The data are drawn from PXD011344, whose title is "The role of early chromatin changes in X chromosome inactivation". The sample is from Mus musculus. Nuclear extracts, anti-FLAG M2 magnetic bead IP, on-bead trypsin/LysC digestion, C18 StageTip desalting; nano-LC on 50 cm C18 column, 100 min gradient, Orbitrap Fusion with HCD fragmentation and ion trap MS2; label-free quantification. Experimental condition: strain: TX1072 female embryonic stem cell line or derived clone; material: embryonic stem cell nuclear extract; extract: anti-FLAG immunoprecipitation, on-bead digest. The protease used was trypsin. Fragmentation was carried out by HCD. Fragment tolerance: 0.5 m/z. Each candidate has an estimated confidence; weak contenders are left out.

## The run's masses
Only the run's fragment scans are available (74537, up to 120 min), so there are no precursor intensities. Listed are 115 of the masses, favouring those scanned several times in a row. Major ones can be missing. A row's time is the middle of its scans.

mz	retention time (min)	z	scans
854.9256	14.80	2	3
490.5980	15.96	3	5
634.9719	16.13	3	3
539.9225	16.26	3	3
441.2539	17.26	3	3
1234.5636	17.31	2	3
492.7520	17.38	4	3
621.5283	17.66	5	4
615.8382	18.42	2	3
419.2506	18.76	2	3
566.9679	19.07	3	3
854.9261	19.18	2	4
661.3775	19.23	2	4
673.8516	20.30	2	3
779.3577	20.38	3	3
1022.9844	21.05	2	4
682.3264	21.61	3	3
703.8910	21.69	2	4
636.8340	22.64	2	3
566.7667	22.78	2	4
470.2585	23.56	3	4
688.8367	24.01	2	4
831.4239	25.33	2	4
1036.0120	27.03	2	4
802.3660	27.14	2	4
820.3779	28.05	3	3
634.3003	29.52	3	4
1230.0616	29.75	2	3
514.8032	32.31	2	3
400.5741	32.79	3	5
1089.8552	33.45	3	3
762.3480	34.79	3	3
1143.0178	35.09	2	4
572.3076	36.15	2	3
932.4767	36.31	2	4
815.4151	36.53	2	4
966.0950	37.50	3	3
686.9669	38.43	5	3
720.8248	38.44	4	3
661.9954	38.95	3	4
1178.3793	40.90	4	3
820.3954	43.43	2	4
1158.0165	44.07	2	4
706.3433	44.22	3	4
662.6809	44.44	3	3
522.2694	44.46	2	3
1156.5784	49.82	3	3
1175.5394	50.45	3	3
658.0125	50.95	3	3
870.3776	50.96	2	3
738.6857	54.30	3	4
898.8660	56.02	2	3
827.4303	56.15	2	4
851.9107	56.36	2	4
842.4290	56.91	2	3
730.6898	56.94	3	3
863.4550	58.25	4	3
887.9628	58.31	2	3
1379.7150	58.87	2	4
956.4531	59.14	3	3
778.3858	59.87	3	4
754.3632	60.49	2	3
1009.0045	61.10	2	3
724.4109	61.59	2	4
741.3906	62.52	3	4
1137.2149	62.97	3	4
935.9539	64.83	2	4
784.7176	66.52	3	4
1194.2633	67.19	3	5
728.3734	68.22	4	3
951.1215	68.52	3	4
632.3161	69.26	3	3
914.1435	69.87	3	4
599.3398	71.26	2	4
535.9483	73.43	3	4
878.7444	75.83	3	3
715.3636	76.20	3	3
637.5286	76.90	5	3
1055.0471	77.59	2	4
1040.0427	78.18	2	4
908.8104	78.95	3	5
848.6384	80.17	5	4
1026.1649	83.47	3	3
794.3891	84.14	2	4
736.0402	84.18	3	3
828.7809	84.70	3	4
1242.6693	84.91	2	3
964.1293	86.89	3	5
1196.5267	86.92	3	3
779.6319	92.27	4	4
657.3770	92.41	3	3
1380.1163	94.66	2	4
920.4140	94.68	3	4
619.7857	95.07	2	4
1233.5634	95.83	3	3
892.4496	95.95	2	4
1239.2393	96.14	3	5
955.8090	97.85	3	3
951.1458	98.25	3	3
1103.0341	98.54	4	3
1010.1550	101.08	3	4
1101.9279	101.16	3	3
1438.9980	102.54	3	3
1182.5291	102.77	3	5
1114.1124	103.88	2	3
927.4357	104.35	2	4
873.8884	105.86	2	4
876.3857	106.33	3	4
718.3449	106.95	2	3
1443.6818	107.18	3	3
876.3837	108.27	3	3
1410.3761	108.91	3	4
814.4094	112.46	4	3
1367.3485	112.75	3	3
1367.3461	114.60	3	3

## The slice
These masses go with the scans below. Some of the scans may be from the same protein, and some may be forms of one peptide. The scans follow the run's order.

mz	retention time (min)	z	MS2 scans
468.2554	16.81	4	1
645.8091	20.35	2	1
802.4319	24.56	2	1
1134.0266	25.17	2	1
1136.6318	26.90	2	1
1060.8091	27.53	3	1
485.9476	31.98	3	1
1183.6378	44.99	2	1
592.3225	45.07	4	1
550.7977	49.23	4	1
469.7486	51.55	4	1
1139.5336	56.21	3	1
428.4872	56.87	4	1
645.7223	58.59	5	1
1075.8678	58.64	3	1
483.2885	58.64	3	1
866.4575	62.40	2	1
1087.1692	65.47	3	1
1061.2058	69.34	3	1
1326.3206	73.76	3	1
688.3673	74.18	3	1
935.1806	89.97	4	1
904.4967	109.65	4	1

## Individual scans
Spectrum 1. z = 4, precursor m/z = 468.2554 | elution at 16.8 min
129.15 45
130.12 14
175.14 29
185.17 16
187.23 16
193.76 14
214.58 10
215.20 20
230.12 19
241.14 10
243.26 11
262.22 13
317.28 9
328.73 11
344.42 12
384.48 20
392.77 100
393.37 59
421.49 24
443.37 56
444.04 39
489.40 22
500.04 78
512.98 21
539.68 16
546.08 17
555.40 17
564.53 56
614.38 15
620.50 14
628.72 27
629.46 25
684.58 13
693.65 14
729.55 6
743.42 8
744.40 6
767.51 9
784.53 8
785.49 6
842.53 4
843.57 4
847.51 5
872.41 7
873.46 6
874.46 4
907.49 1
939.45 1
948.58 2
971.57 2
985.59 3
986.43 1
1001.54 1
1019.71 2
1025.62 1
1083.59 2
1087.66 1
Annotation: {"392.77": "y7²⁺", "500.04": "y9²⁺", "564.53": "y10²⁺", "443.37": "y8²⁺", "175.14": "y1", "628.72": "y11²⁺", "230.12": "b2", "555.40": "y10-H2O²⁺", "614.38": "b6", "693.65": "y12²⁺", "684.58": "y12-H2O²⁺", "344.42": "y6²⁺", "243.26": "b5²⁺", "317.28": "b3", "767.51": "y7-NH3", "743.42": "b7", "784.53": "y7", "872.41": "b8", "985.59": "b9", "986.43": "b9 isotope"}
Potential peptides:
#1 TKSPAEEELTPSAVVRR (near certain)
Protein: Pleckstrin homology domain-containing family A member 6 (Plekha6, Q7TQG1)

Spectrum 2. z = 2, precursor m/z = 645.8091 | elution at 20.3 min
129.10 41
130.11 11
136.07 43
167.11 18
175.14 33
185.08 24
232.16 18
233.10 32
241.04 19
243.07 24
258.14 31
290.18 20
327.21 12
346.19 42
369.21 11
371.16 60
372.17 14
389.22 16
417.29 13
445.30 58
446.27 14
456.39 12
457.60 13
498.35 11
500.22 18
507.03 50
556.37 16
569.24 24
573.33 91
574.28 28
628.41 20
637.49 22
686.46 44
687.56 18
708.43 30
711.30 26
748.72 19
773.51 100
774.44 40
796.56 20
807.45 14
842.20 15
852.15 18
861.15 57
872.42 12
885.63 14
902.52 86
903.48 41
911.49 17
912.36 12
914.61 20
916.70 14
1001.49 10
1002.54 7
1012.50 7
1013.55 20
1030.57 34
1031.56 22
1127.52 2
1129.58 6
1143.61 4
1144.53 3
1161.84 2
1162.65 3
Annotation: {"773.51": "y7", "573.33": "y5", "902.52": "y8", "371.16": "b3-H2O", "445.30": "y4", "686.46": "y6", "346.19": "y3", "903.48": "y8 isotope", "774.44": "y7 isotope", "1030.57": "y9", "175.14": "y1", "233.10": "a2", "574.28": "y5 isotope", "243.07": "b2-H2O", "1031.56": "y9 isotope", "1013.55": "y9-NH3", "687.56": "y6 isotope", "500.22": "b4-H2O", "232.16": "y2", "556.37": "y5-NH3", "389.22": "b3", "446.27": "y4 isotope", "1012.50": "y9-H2O", "1143.61": "y10-H2O"}
Potential peptides:
#1 EMQESIQVNGR (near certain)
Protein: Axin-1 (Axin1, O35625)

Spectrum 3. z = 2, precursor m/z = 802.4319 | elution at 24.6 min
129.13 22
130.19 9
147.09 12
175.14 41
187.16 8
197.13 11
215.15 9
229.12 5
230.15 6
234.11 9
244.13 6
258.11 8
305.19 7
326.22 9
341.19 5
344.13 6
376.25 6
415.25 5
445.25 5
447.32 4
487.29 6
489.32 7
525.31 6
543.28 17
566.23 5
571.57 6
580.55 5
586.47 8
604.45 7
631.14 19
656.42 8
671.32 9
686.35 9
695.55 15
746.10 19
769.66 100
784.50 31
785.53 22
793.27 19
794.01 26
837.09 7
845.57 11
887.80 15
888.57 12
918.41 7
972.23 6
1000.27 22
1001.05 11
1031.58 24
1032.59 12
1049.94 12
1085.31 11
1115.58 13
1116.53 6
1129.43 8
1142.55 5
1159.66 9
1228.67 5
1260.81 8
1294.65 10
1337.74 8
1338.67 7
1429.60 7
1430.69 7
Annotation: {"1031.58": "y9", "129.13": "y1-H2O", "631.14": "y11²⁺", "793.27": "parent-H2O²⁺", "746.10": "y13²⁺", "695.55": "y12²⁺", "1115.58": "b10", "1032.59": "y9 isotope", "147.09": "y1", "197.13": "b2-H2O", "845.57": "y7", "1159.66": "y10", "686.35": "y12-H2O²⁺", "215.15": "b2", "326.22": "b3-H2O", "586.47": "y5-H2O", "187.16": "a2", "258.11": "y2-NH3", "1260.81": "y11", "604.45": "y5", "489.32": "y4", "376.25": "y3", "1116.53": "b10 isotope", "344.13": "b3", "1228.67": "b11", "580.55": "y10²⁺", "445.25": "b4", "1142.55": "y10-NH3"}
Potential peptides:
#1 LTETQGELKDLTQK (near certain)
Protein: Small kinetochore-associated protein (Knstrn, Q9D9Z1)

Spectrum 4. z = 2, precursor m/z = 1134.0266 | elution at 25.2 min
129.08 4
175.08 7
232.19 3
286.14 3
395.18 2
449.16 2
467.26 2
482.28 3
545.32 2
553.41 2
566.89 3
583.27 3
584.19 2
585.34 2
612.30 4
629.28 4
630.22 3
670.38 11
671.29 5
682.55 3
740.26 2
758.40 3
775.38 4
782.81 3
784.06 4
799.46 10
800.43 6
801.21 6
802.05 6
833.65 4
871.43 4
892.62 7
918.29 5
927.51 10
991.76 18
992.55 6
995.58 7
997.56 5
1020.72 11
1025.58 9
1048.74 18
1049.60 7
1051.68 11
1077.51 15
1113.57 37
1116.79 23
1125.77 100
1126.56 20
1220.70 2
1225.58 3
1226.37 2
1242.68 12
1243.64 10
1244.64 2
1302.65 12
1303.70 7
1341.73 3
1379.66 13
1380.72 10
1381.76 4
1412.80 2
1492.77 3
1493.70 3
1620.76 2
Annotation: {"1113.57": "y9", "991.76": "y16²⁺", "1048.74": "y18²⁺", "1077.51": "y19²⁺", "1379.66": "y11", "1242.68": "y10", "670.38": "y6", "1380.72": "y11 isotope", "799.46": "y7", "1243.64": "y10 isotope", "927.51": "y8", "1025.58": "b10", "175.08": "y1", "892.62": "y14²⁺", "800.43": "y7 isotope", "997.56": "a10", "671.29": "y6 isotope", "871.43": "b9-NH3", "775.38": "b8", "629.28": "b7-H2O", "482.28": "y4", "758.40": "b8-NH3", "583.27": "y5", "1493.70": "y12 isotope", "1492.77": "y12", "286.14": "b4", "1225.58": "y10-NH3", "232.19": "y2", "395.18": "y3", "467.26": "b6-NH3", "1620.76": "y13"}
Potential peptides:
#1 NGGGPTYQLHEWKESTSYGR (near certain)
Protein: Pleckstrin homology domain-containing family A member 6 (Plekha6, Q7TQG1)

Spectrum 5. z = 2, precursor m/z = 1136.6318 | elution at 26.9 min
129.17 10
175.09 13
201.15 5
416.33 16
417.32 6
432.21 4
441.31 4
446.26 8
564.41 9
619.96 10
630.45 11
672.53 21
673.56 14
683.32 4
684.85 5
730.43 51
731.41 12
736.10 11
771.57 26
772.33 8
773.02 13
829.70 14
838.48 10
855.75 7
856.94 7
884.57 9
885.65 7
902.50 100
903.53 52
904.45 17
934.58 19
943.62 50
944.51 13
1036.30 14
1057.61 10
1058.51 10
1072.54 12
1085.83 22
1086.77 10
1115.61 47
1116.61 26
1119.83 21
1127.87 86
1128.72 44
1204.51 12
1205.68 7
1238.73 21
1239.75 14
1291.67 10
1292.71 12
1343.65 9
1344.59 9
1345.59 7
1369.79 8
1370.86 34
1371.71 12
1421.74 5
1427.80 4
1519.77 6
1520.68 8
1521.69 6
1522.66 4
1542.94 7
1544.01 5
Annotation: {"1127.87": "parent-H2O²⁺", "730.43": "y6", "934.58": "b9", "175.09": "y1", "944.51": "y8", "1072.54": "y20²⁺", "731.41": "y6 isotope", "1057.61": "y9", "564.41": "b6", "446.26": "y4", "1542.94": "b15", "1544.01": "b15 isotope", "1427.80": "b14"}
Potential peptides:
#1 KVAAGHELQPLAIVDQRPSSR (near certain)
Protein: Gap junction alpha-1 protein (Gja1, P23242)

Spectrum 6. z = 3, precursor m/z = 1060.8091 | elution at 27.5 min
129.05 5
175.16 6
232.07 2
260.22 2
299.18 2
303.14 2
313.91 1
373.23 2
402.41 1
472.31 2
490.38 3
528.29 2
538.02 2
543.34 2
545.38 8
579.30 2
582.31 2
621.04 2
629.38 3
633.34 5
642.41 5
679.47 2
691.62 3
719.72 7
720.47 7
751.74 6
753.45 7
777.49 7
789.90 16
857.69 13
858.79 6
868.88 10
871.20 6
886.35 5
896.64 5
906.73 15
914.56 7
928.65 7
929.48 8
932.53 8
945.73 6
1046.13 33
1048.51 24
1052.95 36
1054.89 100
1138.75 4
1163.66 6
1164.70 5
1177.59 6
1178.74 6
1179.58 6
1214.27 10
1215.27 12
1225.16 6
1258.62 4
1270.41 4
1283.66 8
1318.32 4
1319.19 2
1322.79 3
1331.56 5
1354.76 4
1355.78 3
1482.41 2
Annotation: none
Potential peptides: no reliable match

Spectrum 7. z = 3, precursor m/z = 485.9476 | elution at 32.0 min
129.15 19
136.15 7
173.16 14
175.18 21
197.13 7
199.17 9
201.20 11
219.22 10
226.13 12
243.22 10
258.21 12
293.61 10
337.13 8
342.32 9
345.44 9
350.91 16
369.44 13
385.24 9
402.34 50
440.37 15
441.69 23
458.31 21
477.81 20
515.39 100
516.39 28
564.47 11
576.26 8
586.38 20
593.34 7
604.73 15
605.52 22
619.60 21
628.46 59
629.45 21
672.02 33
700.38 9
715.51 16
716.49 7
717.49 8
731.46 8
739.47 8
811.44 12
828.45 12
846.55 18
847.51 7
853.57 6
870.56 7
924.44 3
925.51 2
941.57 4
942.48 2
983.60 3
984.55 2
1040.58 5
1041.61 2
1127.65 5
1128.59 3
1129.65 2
Annotation: {"515.39": "y4", "628.46": "y5", "402.34": "y3", "516.39": "y4 isotope", "175.18": "y1", "458.31": "b4", "629.45": "y5 isotope", "586.38": "b5", "350.91": "b6²⁺", "440.37": "b4-H2O", "173.16": "b3²⁺", "258.21": "b2", "811.44": "b7-NH3", "828.45": "b7", "700.38": "b6", "385.24": "y3-NH3", "739.47": "y6-NH3", "870.56": "y7", "853.57": "y7-NH3", "941.57": "b8", "924.44": "b8-NH3", "942.48": "b8 isotope", "925.51": "b8-NH3 isotope"}
Potential peptides:
#1 KESLQNQLINIR (near certain)
Protein: Pleckstrin homology domain-containing family A member 6 (Plekha6, Q7TQG1)

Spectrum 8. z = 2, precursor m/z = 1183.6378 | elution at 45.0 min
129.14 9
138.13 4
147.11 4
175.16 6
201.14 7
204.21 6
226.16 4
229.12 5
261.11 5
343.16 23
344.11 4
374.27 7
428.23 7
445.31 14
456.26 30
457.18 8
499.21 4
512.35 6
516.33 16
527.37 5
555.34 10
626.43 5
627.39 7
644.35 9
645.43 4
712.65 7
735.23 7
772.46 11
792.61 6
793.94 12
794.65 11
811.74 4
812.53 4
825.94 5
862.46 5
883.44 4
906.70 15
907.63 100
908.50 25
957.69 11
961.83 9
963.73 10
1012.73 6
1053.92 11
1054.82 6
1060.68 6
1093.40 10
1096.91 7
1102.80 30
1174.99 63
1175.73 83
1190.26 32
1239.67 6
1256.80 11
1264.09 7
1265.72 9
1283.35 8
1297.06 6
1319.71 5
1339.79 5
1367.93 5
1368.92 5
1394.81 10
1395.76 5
Annotation: {"1174.99": "parent-H2O²⁺", "456.26": "b4", "343.16": "b3", "516.33": "y5", "906.70": "y16²⁺", "445.31": "y4", "772.46": "y7", "1053.92": "b19²⁺", "555.34": "b5", "1394.81": "b12", "1265.72": "b11", "129.14": "y1-H2O", "961.83": "b17²⁺", "644.35": "y6", "457.18": "b4 isotope", "374.27": "y3", "627.39": "y6-NH3", "201.14": "a2", "1012.73": "y18²⁺", "261.11": "y2", "626.43": "y6-H2O", "1395.76": "b12 isotope", "229.12": "b2", "527.37": "a5", "645.43": "y6 isotope", "499.21": "y5-NH3", "883.44": "y8-H2O", "147.11": "y1"}
Potential peptides:
#1 DINLVPTRQEVEAEKQAALNK (near certain)
Protein: Pleckstrin homology domain-containing family A member 6 (Plekha6, Q7TQG1)

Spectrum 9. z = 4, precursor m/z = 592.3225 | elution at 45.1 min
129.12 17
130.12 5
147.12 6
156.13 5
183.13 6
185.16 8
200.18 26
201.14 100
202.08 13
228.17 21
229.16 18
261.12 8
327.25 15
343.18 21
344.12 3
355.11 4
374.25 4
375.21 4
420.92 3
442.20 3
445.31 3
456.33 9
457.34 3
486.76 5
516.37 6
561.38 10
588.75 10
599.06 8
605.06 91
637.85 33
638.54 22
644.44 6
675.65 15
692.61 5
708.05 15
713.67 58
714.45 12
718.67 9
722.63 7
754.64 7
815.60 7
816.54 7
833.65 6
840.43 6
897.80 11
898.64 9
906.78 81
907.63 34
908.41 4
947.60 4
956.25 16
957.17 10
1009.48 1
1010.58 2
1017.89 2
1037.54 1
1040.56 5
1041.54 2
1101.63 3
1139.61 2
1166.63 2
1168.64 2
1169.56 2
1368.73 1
The same neutral mass as scan 8, at another charge and at about the same time. Shared peaks include that scan's b4, y1, y2, y3, y4, y5, y6 and y16²⁺.
Annotation: {"201.14": "a2", "605.06": "y16³⁺", "906.78": "y16²⁺", "713.67": "y19³⁺", "637.85": "y17³⁺", "343.18": "b3", "129.12": "y1-H2O", "956.25": "y17²⁺", "675.65": "y18³⁺", "897.80": "y16-H2O²⁺", "456.33": "b4", "261.12": "y2", "754.64": "y7-H2O", "516.37": "y5", "644.44": "y6", "147.12": "y1", "374.25": "y3", "445.31": "y4", "457.34": "b4 isotope", "1101.63": "y10", "1166.63": "b10", "1037.54": "b9"}
Potential peptides:
#1 DINLVPTRQEVEAEKQAALNK (near certain)
Protein: Pleckstrin homology domain-containing family A member 6 (Plekha6, Q7TQG1)

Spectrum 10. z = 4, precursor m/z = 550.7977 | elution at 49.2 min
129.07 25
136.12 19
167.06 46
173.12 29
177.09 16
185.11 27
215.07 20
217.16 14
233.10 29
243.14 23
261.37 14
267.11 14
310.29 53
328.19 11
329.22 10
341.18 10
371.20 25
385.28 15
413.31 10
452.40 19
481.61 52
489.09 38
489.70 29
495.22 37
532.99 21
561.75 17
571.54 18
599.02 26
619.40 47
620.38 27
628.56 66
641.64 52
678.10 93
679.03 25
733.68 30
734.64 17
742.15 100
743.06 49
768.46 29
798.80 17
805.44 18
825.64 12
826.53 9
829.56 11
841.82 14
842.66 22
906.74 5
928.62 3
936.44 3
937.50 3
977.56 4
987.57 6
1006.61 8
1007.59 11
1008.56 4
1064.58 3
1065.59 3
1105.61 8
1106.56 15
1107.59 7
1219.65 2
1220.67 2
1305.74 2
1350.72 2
Annotation: {"742.15": "y13²⁺", "678.10": "y12²⁺", "628.56": "y11²⁺", "310.29": "y5²⁺", "619.40": "y5", "495.22": "y13³⁺", "233.10": "a2", "371.20": "b3-H2O", "243.14": "b2-H2O", "532.99": "y14³⁺", "452.40": "y12³⁺", "571.54": "y10²⁺", "561.75": "y15³⁺", "798.80": "y14²⁺", "385.28": "y3", "841.82": "y15²⁺", "829.56": "y7", "906.74": "y16²⁺", "928.62": "y8"}
Potential peptides:
#1 EMQESIQVNGRVPLPHIPR (near certain)
Protein: Axin-1 (Axin1, O35625)

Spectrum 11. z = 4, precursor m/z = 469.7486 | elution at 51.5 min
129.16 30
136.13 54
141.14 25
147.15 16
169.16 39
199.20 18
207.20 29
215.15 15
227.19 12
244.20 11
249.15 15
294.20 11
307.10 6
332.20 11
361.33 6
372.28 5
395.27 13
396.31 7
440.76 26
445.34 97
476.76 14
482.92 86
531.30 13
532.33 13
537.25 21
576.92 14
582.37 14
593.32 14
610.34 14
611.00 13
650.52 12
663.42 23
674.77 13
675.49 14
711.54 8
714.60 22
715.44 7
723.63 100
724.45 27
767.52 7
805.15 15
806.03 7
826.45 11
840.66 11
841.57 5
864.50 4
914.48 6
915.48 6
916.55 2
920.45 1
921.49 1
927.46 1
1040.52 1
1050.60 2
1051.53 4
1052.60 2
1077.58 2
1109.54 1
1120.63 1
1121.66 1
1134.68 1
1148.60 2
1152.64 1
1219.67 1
Annotation: {"723.63": "y12²⁺", "482.92": "y12³⁺", "136.13": "Imm-Y", "169.16": "a2", "129.16": "y1-H2O", "714.60": "y12-H2O²⁺", "537.25": "y13³⁺", "147.15": "y1", "805.15": "y13²⁺", "593.32": "y15³⁺", "610.34": "y10²⁺", "674.77": "y11²⁺", "395.27": "y3", "840.66": "y14²⁺", "294.20": "y2", "1120.63": "y9", "1219.67": "y10"}
Potential peptides:
#1 VPAYPEVFRDGLHTFK (near certain)
Protein: Pleckstrin homology domain-containing family A member 6 (Plekha6, Q7TQG1)

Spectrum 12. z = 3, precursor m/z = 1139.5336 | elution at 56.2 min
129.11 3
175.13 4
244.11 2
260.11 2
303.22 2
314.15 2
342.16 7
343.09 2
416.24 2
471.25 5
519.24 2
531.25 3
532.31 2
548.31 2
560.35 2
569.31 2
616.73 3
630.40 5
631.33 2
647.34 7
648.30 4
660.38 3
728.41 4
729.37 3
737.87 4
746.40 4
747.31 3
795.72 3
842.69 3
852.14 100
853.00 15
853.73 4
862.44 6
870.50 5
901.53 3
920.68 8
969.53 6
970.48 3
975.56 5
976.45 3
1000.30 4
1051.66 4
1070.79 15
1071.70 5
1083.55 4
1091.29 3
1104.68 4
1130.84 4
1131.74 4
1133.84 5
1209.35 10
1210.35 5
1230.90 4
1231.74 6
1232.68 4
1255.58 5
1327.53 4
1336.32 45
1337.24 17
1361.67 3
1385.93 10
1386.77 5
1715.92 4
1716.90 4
Annotation: {"852.14": "y14²⁺", "1336.32": "y24²⁺", "1385.93": "y25²⁺", "647.34": "b6", "1133.84": "parent-H2O³⁺", "746.40": "b7", "728.41": "b7-H2O", "1361.67": "y11", "531.25": "b5-NH3", "901.53": "y15²⁺", "560.35": "y4", "548.31": "b5", "416.24": "b4-H2O", "303.22": "y2"}
Potential peptides:
#1 SSMQNVVPIGEGDSVDVPQ(deam)DSESQLQEQEKR (toss-up)
#2 SSMQNVVPIGEGDSVDVPQDSESQLQ(deam)EQEKR (long shot)
#3 SSMQNVVPIGEGDSVDVPQDSESQ(deam)LQEQEKR (long shot)
Protein: Pleckstrin homology domain-containing family A member 6 (Plekha6, Q7TQG1), if the peptide is right

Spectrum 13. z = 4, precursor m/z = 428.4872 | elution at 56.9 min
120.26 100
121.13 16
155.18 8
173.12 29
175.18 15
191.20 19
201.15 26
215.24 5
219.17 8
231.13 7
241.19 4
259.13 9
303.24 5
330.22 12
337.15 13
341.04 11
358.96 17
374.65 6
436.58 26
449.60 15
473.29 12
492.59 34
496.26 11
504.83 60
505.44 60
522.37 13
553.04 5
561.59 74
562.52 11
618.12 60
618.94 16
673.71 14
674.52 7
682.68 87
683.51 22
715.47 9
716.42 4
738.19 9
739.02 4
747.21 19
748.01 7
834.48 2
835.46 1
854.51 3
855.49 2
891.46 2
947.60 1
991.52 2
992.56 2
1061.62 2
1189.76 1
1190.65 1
Annotation: {"120.26": "Imm-F", "682.68": "y11²⁺", "561.59": "y9²⁺", "504.83": "y8²⁺", "618.12": "y10²⁺", "201.15": "b2-H2O", "436.58": "y7²⁺", "747.21": "y12²⁺", "191.20": "a2", "175.18": "y1", "522.37": "y13³⁺", "337.15": "y8³⁺", "473.29": "y4", "330.22": "b3-H2O", "496.26": "y8-NH3²⁺ or y8-H2O²⁺", "715.47": "y6", "738.19": "y12-H2O²⁺", "219.17": "b2", "374.65": "y9³⁺", "303.24": "y2", "716.42": "y6 isotope", "854.51": "y7-NH3", "991.52": "y8-NH3", "855.49": "y7-NH3 isotope", "992.56": "y8-NH3 isotope"}
Potential peptides:
#1 FAEELIHRLEAVQR (near certain)
Protein: Axin-1 (Axin1, O35625)

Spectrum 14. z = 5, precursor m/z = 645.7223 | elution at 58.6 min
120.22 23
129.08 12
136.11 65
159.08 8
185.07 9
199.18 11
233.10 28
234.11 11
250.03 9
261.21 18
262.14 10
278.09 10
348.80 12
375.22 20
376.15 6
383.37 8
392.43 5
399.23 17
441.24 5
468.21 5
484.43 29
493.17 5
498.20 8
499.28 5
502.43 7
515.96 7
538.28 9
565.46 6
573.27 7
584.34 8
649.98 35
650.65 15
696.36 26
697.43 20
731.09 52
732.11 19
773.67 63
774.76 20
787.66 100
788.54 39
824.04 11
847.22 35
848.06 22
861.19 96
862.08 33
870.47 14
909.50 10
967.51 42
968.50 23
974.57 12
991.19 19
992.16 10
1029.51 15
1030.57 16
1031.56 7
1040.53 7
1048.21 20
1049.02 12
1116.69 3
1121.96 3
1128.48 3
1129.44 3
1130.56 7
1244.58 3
Annotation: {"787.66": "b14²⁺", "861.19": "b15²⁺", "136.11": "Imm-Y", "731.09": "b13²⁺", "967.51": "y9", "484.43": "y9²⁺", "696.36": "y6", "120.22": "Imm-F", "968.50": "y9 isotope", "1048.21": "b18²⁺", "991.19": "b17²⁺", "261.21": "b2-H2O", "399.23": "y3", "870.47": "y8", "348.80": "y6²⁺", "129.08": "y1-H2O", "909.50": "b16²⁺", "498.20": "y4", "584.34": "a5", "1130.56": "y10", "392.43": "y7²⁺", "1244.58": "y11"}
Potential peptides:
#1 YDYLGDRRPVPAGLFPYNYPSSPTVHDK (near certain)
Protein: Pleckstrin homology domain-containing family A member 6 (Plekha6, Q7TQG1)

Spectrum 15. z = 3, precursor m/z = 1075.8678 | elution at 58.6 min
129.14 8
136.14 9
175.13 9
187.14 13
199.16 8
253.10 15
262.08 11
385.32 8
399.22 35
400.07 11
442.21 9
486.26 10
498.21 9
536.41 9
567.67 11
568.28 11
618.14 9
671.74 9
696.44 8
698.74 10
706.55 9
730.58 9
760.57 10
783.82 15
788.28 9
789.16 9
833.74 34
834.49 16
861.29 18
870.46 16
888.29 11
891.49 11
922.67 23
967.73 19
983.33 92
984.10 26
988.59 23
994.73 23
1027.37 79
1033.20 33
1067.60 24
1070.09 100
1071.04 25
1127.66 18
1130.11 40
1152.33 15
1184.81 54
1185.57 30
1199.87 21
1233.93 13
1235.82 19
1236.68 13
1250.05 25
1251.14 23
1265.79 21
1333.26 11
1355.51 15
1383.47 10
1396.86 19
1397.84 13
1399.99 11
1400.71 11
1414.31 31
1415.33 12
Annotation: {"983.33": "y26³⁺", "399.22": "y3", "833.74": "y22³⁺", "1250.05": "y22²⁺", "1235.82": "b10", "967.73": "y9", "861.29": "b15²⁺", "870.46": "y8", "1236.68": "b10 isotope", "400.07": "y3 isotope", "262.08": "y2", "1383.47": "y25-H2O²⁺", "136.14": "Imm-Y", "442.21": "b3", "498.21": "y4", "129.14": "y1-H2O", "696.44": "y6"}
Potential peptides:
#1 YDYLGDRRPVPAGLFPYNYPSSPTVHDK isolated at M+1 (very likely)
#2 YDYLGDRRPVPAGLFPYN(deam)YPSSPTVHDK (long shot)
Protein: Pleckstrin homology domain-containing family A member 6 (Plekha6, Q7TQG1)

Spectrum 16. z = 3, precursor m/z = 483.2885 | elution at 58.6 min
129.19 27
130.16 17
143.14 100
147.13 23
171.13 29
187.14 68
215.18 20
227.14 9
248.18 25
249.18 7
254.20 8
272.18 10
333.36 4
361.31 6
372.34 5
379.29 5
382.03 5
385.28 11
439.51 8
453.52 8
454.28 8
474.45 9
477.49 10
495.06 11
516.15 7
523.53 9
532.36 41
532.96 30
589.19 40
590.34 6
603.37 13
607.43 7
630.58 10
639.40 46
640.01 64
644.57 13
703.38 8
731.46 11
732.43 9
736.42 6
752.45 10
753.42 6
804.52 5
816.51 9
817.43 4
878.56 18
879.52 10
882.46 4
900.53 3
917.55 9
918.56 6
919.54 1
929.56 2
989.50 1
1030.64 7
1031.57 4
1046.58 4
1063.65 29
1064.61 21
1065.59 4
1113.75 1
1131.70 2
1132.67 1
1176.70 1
Annotation: {"143.14": "a2", "639.40": "y11²⁺", "532.36": "y9²⁺", "589.19": "y10²⁺", "171.13": "b2", "1063.65": "y9", "129.19": "y1-H2O", "248.18": "y2", "147.13": "y1", "1064.61": "y9 isotope", "878.56": "y7", "603.37": "y5", "731.46": "y6", "495.06": "y8-H2O²⁺", "385.28": "b4", "879.52": "y7 isotope", "477.49": "parent-H2O³⁺", "272.18": "b3", "630.58": "y11-H2O²⁺", "523.53": "y9-H2O²⁺", "474.45": "y4", "254.20": "b3-H2O", "361.31": "y3", "1046.58": "y9-NH3", "1176.70": "y10"}
Potential peptides:
#1 AVTLGQFKELLTK (near certain)
Protein: Axin-1 (Axin1, O35625)

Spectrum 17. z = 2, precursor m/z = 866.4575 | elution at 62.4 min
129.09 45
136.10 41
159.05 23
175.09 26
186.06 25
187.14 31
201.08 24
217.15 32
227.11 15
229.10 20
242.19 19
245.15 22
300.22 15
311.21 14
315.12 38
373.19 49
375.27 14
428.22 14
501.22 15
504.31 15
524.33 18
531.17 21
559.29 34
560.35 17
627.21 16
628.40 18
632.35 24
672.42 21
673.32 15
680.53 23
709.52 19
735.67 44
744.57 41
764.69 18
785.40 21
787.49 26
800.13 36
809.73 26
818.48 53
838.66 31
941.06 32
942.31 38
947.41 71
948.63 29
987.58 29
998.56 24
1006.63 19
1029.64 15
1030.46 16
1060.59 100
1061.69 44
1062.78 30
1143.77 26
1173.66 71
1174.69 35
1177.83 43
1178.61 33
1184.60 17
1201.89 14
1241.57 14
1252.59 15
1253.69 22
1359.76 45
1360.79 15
Annotation: {"1060.59": "y9", "947.41": "y8", "1173.66": "y10", "818.48": "y7", "373.19": "b3", "1359.76": "y11", "1061.69": "y9 isotope", "744.57": "y12²⁺", "1174.69": "y10 isotope", "559.29": "b4", "217.15": "a2", "175.09": "y1", "632.35": "y5", "159.05": "Imm-W", "680.53": "y11²⁺", "245.15": "b2", "672.42": "b5", "785.40": "b6", "560.35": "b4 isotope", "227.11": "b2-H2O", "1360.79": "y11 isotope", "504.31": "y4", "375.27": "y3"}
Potential peptides:
#1 IMQWIIEGEKEISR (near certain)
Protein: Axin-1 (Axin1, O35625)

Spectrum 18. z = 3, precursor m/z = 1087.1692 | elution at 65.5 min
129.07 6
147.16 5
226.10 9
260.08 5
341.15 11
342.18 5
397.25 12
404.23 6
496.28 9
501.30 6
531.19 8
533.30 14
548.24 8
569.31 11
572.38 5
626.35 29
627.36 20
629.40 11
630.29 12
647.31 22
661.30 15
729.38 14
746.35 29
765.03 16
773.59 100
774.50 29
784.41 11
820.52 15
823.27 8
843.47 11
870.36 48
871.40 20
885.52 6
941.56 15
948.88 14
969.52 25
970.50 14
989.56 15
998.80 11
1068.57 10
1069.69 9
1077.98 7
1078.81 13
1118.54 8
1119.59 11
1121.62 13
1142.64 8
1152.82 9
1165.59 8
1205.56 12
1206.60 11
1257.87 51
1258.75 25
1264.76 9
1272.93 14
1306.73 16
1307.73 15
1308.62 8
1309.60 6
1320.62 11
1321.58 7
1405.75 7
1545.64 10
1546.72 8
Annotation: {"773.59": "y13²⁺", "1257.87": "y23²⁺", "746.35": "b7", "647.31": "b6", "661.30": "y5", "989.56": "y8", "533.30": "y4", "729.38": "b7-NH3", "630.29": "b6-NH3", "1205.56": "y10", "1320.62": "y11", "843.47": "b8", "1206.60": "y10 isotope", "629.40": "b6-H2O", "1545.64": "y13", "1152.82": "y21²⁺", "1142.64": "b11", "1546.72": "y13 isotope", "548.24": "b5", "531.19": "b5-NH3", "1118.54": "y9", "1321.58": "y11 isotope", "885.52": "y7-NH3", "404.23": "y3", "129.07": "y1-H2O"}
Potential peptides:
#1 SSMQNVVPIGEGDSVDVPQDSESQLQEQEK (near certain)
Protein: Pleckstrin homology domain-containing family A member 6 (Plekha6, Q7TQG1)

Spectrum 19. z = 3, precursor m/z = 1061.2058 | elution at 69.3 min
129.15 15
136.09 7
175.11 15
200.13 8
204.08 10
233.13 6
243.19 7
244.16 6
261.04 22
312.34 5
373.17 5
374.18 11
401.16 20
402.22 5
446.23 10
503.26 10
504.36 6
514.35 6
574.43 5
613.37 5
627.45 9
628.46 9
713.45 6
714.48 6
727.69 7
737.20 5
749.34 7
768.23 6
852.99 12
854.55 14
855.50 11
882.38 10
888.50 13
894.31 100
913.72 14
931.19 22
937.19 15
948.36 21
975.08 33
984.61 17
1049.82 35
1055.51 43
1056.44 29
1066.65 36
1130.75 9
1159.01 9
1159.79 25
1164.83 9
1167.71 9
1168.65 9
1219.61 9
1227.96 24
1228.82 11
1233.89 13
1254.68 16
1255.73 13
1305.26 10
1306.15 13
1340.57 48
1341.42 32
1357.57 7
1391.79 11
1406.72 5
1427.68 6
Annotation: {"1340.57": "y23²⁺ or b11-NH3", "1055.51": "parent-H2O³⁺", "1066.65": "y9", "1227.96": "y21²⁺", "261.04": "b2", "401.16": "y3", "1254.68": "y11", "175.11": "y1", "937.19": "y24³⁺", "854.55": "y7", "1255.73": "y11 isotope", "374.18": "b3", "503.26": "b4", "1159.01": "y20²⁺", "1167.71": "y10", "627.45": "y5", "1164.83": "b20²⁺", "1357.57": "b11", "136.09": "Imm-Y", "749.34": "y13²⁺", "514.35": "y4", "233.13": "a2", "402.22": "y3 isotope"}
Potential peptides:
#1 MELEPQHYDVDISKELSTPDKVLIPER (near certain)
Protein: Pleckstrin homology domain-containing family A member 6 (Plekha6, Q7TQG1)

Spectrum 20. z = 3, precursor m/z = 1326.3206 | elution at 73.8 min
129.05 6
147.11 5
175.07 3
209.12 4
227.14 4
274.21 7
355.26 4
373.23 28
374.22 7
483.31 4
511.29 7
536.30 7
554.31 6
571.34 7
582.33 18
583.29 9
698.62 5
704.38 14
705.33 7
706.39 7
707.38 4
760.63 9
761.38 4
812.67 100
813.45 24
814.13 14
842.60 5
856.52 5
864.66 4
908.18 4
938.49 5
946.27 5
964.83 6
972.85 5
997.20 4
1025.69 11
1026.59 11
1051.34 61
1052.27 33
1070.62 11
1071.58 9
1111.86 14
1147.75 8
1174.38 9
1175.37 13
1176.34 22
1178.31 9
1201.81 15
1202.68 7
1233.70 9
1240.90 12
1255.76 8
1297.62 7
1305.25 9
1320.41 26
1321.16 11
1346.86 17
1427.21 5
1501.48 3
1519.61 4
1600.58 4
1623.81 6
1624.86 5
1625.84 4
Annotation: {"373.23": "y3", "1320.41": "parent-H2O³⁺", "1176.34": "b21²⁺", "582.33": "b5", "1111.86": "b20²⁺", "704.38": "y6", "1240.90": "b22²⁺", "1025.69": "y18²⁺", "1174.38": "y21-H2O²⁺ or y21-NH3²⁺", "1147.75": "y20²⁺ or b31³⁺", "374.22": "y3 isotope", "536.30": "y4", "705.33": "y6 isotope", "129.05": "y1-H2O", "147.11": "y1", "1427.21": "b25²⁺", "698.62": "b12²⁺", "938.49": "b8", "997.20": "y17²⁺", "1519.61": "y27²⁺", "355.26": "y3-H2O"}
Potential peptides:
#1 LVQQLRAEKESLESALMGTHQ(deam)ELEMFGSQPAYPEK isolated at M+1 (likely)
#2 LVQQ(deam)LRAEKESLESALMGTHQELEMFGSQPAYPEK isolated at M+1 (long shot)
#3 LVQ(deam)QLRAEKESLESALMGTHQELEMFGSQPAYPEK isolated at M+1 (long shot)
#4 LVQQLRAEKESLESALMGTHQELEMFGSQ(deam)PAYPEK isolated at M+1 (long shot)
Protein: Pleckstrin homology domain-containing family A member 6 (Plekha6, Q7TQG1)

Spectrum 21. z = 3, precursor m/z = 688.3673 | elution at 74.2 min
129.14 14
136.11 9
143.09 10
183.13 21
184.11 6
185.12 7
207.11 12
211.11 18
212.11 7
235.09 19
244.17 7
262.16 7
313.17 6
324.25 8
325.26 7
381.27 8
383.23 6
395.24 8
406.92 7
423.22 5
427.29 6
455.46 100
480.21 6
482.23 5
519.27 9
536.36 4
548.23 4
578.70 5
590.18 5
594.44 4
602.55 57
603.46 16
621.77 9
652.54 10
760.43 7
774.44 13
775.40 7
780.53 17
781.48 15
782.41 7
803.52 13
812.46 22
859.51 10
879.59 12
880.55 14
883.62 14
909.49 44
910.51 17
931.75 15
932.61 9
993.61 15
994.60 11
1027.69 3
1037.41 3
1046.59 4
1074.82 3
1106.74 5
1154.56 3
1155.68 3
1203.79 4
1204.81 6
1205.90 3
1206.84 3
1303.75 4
Annotation: {"455.46": "y8²⁺", "602.55": "y5", "909.49": "y8", "812.46": "y7", "235.09": "b2", "910.51": "y8 isotope", "603.46": "y5 isotope", "207.11": "a2", "652.54": "y12²⁺", "136.11": "Imm-Y", "519.27": "b10-H2O²⁺", "244.17": "y2-H2O", "406.92": "y7²⁺", "262.16": "y2", "1303.75": "y12", "1154.56": "b11", "1206.84": "y11"}
Potential peptides:
#1 AYVPLESPPTVPPLPNESR (very likely)
Protein: Pleckstrin homology domain-containing family A member 6 (Plekha6, Q7TQG1)

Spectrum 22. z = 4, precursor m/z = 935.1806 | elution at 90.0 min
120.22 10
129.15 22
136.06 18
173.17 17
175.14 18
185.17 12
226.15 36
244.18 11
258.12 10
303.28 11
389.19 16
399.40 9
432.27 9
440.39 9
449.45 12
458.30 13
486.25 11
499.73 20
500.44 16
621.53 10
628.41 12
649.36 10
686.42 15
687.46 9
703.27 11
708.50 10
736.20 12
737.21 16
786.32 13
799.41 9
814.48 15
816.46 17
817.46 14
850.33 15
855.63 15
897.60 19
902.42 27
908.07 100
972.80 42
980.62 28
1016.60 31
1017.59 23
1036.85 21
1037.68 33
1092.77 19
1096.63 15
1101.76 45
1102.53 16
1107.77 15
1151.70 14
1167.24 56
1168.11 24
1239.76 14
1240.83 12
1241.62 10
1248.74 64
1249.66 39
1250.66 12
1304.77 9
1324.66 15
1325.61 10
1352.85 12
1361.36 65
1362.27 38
Annotation: {"908.07": "y21³⁺", "1361.36": "y21²⁺", "1248.74": "y19²⁺", "1167.24": "y18²⁺", "1101.76": "y17²⁺", "1016.60": "b9", "1017.59": "b9 isotope", "1036.85": "y16²⁺", "175.14": "y1", "136.06": "Imm-Y", "173.17": "a2", "814.48": "b7", "1096.63": "b10-NH3", "686.42": "b6", "1324.66": "y10", "458.30": "b4", "303.28": "y2", "120.22": "Imm-F", "621.53": "b11²⁺", "708.50": "y5", "1325.61": "y10 isotope", "432.27": "y3"}
Potential peptides:
#1 SLKELDQTTPQYMENMEQVFEQCQQFEEKR isolated at M+1 (very likely)
Protein: Protein kinase C and casein kinase substrate in neurons protein 2 (Pacsin2, Q9WVE8)

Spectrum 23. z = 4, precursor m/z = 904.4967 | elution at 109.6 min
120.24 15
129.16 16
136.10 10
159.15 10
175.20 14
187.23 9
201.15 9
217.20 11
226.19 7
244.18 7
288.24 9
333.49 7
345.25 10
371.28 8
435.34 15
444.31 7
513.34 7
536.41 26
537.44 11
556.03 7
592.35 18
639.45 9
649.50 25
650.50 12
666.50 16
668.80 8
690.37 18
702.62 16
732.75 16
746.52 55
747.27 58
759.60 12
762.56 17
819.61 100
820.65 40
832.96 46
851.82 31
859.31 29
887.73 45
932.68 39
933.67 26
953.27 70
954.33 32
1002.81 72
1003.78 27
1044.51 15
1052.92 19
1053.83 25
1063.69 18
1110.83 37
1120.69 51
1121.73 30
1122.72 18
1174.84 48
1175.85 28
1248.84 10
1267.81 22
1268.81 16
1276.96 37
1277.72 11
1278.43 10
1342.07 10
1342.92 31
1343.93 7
Annotation: {"819.61": "y7", "1002.81": "b19²⁺", "953.27": "b18²⁺", "746.52": "b14²⁺", "1120.69": "y10", "1174.84": "b22²⁺", "887.73": "b17²⁺", "820.65": "y7 isotope", "932.68": "y8", "1110.83": "b21²⁺", "1276.96": "b24²⁺", "851.82": "b24³⁺", "1121.73": "y10 isotope", "859.31": "b16²⁺", "933.67": "y8 isotope", "536.41": "y4", "649.50": "y5", "1267.81": "y11", "592.35": "b17³⁺", "1063.69": "y9", "762.56": "y6", "1268.81": "y11 isotope", "702.62": "b20³⁺", "120.24": "Imm-F", "435.34": "y3", "175.20": "y1", "650.50": "y5 isotope", "537.44": "y4 isotope", "288.24": "y2", "639.45": "b6", "668.80": "b19³⁺"}
Potential peptides:
#1 KGIQVLPDGRVTNIPQGMVTDQFGMIGLLTFIR (near certain)
Protein: CCR4-NOT transcription complex subunit 2 (Cnot2, Q8C5L3)

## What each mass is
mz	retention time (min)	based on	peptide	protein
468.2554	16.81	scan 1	TKSPAEEELTPSAVVRR	Plekha6
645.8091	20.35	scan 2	EMQESIQVNGR	Axin1
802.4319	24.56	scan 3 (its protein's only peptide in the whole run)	LTETQGELKDLTQK	Knstrn (rests on one peptide)
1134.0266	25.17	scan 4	NGGGPTYQLHEWKESTSYGR	Plekha6
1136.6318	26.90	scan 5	KVAAGHELQPLAIVDQRPSSR	Gja1
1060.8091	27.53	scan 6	unknown	-
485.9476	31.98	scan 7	KESLQNQLINIR	Plekha6
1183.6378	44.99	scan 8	DINLVPTRQEVEAEKQAALNK	Plekha6
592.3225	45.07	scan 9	DINLVPTRQEVEAEKQAALNK	Plekha6
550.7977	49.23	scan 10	EMQESIQVNGRVPLPHIPR	Axin1
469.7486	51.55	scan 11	VPAYPEVFRDGLHTFK	Plekha6
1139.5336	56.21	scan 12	SSMQNVVPIGEGDSVDVPQ(deam)DSESQLQEQEKR (uncertain)	Plekha6, if the peptide is right
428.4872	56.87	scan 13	FAEELIHRLEAVQR	Axin1
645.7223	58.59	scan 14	YDYLGDRRPVPAGLFPYNYPSSPTVHDK	Plekha6
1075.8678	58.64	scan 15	YDYLGDRRPVPAGLFPYNYPSSPTVHDK isolated at M+1	Plekha6
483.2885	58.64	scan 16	AVTLGQFKELLTK	Axin1
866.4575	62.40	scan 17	IMQWIIEGEKEISR	Axin1
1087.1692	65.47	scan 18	SSMQNVVPIGEGDSVDVPQDSESQLQEQEK	Plekha6
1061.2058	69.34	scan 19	MELEPQHYDVDISKELSTPDKVLIPER	Plekha6
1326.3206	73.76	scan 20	LVQQLRAEKESLESALMGTHQ(deam)ELEMFGSQPAYPEK isolated at M+1 (uncertain)	Plekha6
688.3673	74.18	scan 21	AYVPLESPPTVPPLPNESR	Plekha6
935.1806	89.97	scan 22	SLKELDQTTPQYMENMEQVFEQCQQFEEKR isolated at M+1	Pacsin2
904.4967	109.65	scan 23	KGIQVLPDGRVTNIPQGMVTDQFGMIGLLTFIR	Cnot2

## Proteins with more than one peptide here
- Scans 1, 4, 7, 8, 9, 11, 14, 15, 18, 19, 20 and 21: 10 peptides of Pleckstrin homology domain-containing family A member 6 (Plekha6, Q7TQG1). These scans cover residues 398-417, 509-536, 583-598, 624-658, 663-674, 810-828, 871-891, 899-915, 1028-1054 and 1086-1115 of its 1173 residues. Scan 12 may belong here too.
- Scans 2, 10, 13, 16 and 17: 5 peptides of Axin-1 (Axin1, O35625). These scans cover residues 355-373, 388-401, 628-641 and 805-817 of its 863 residues.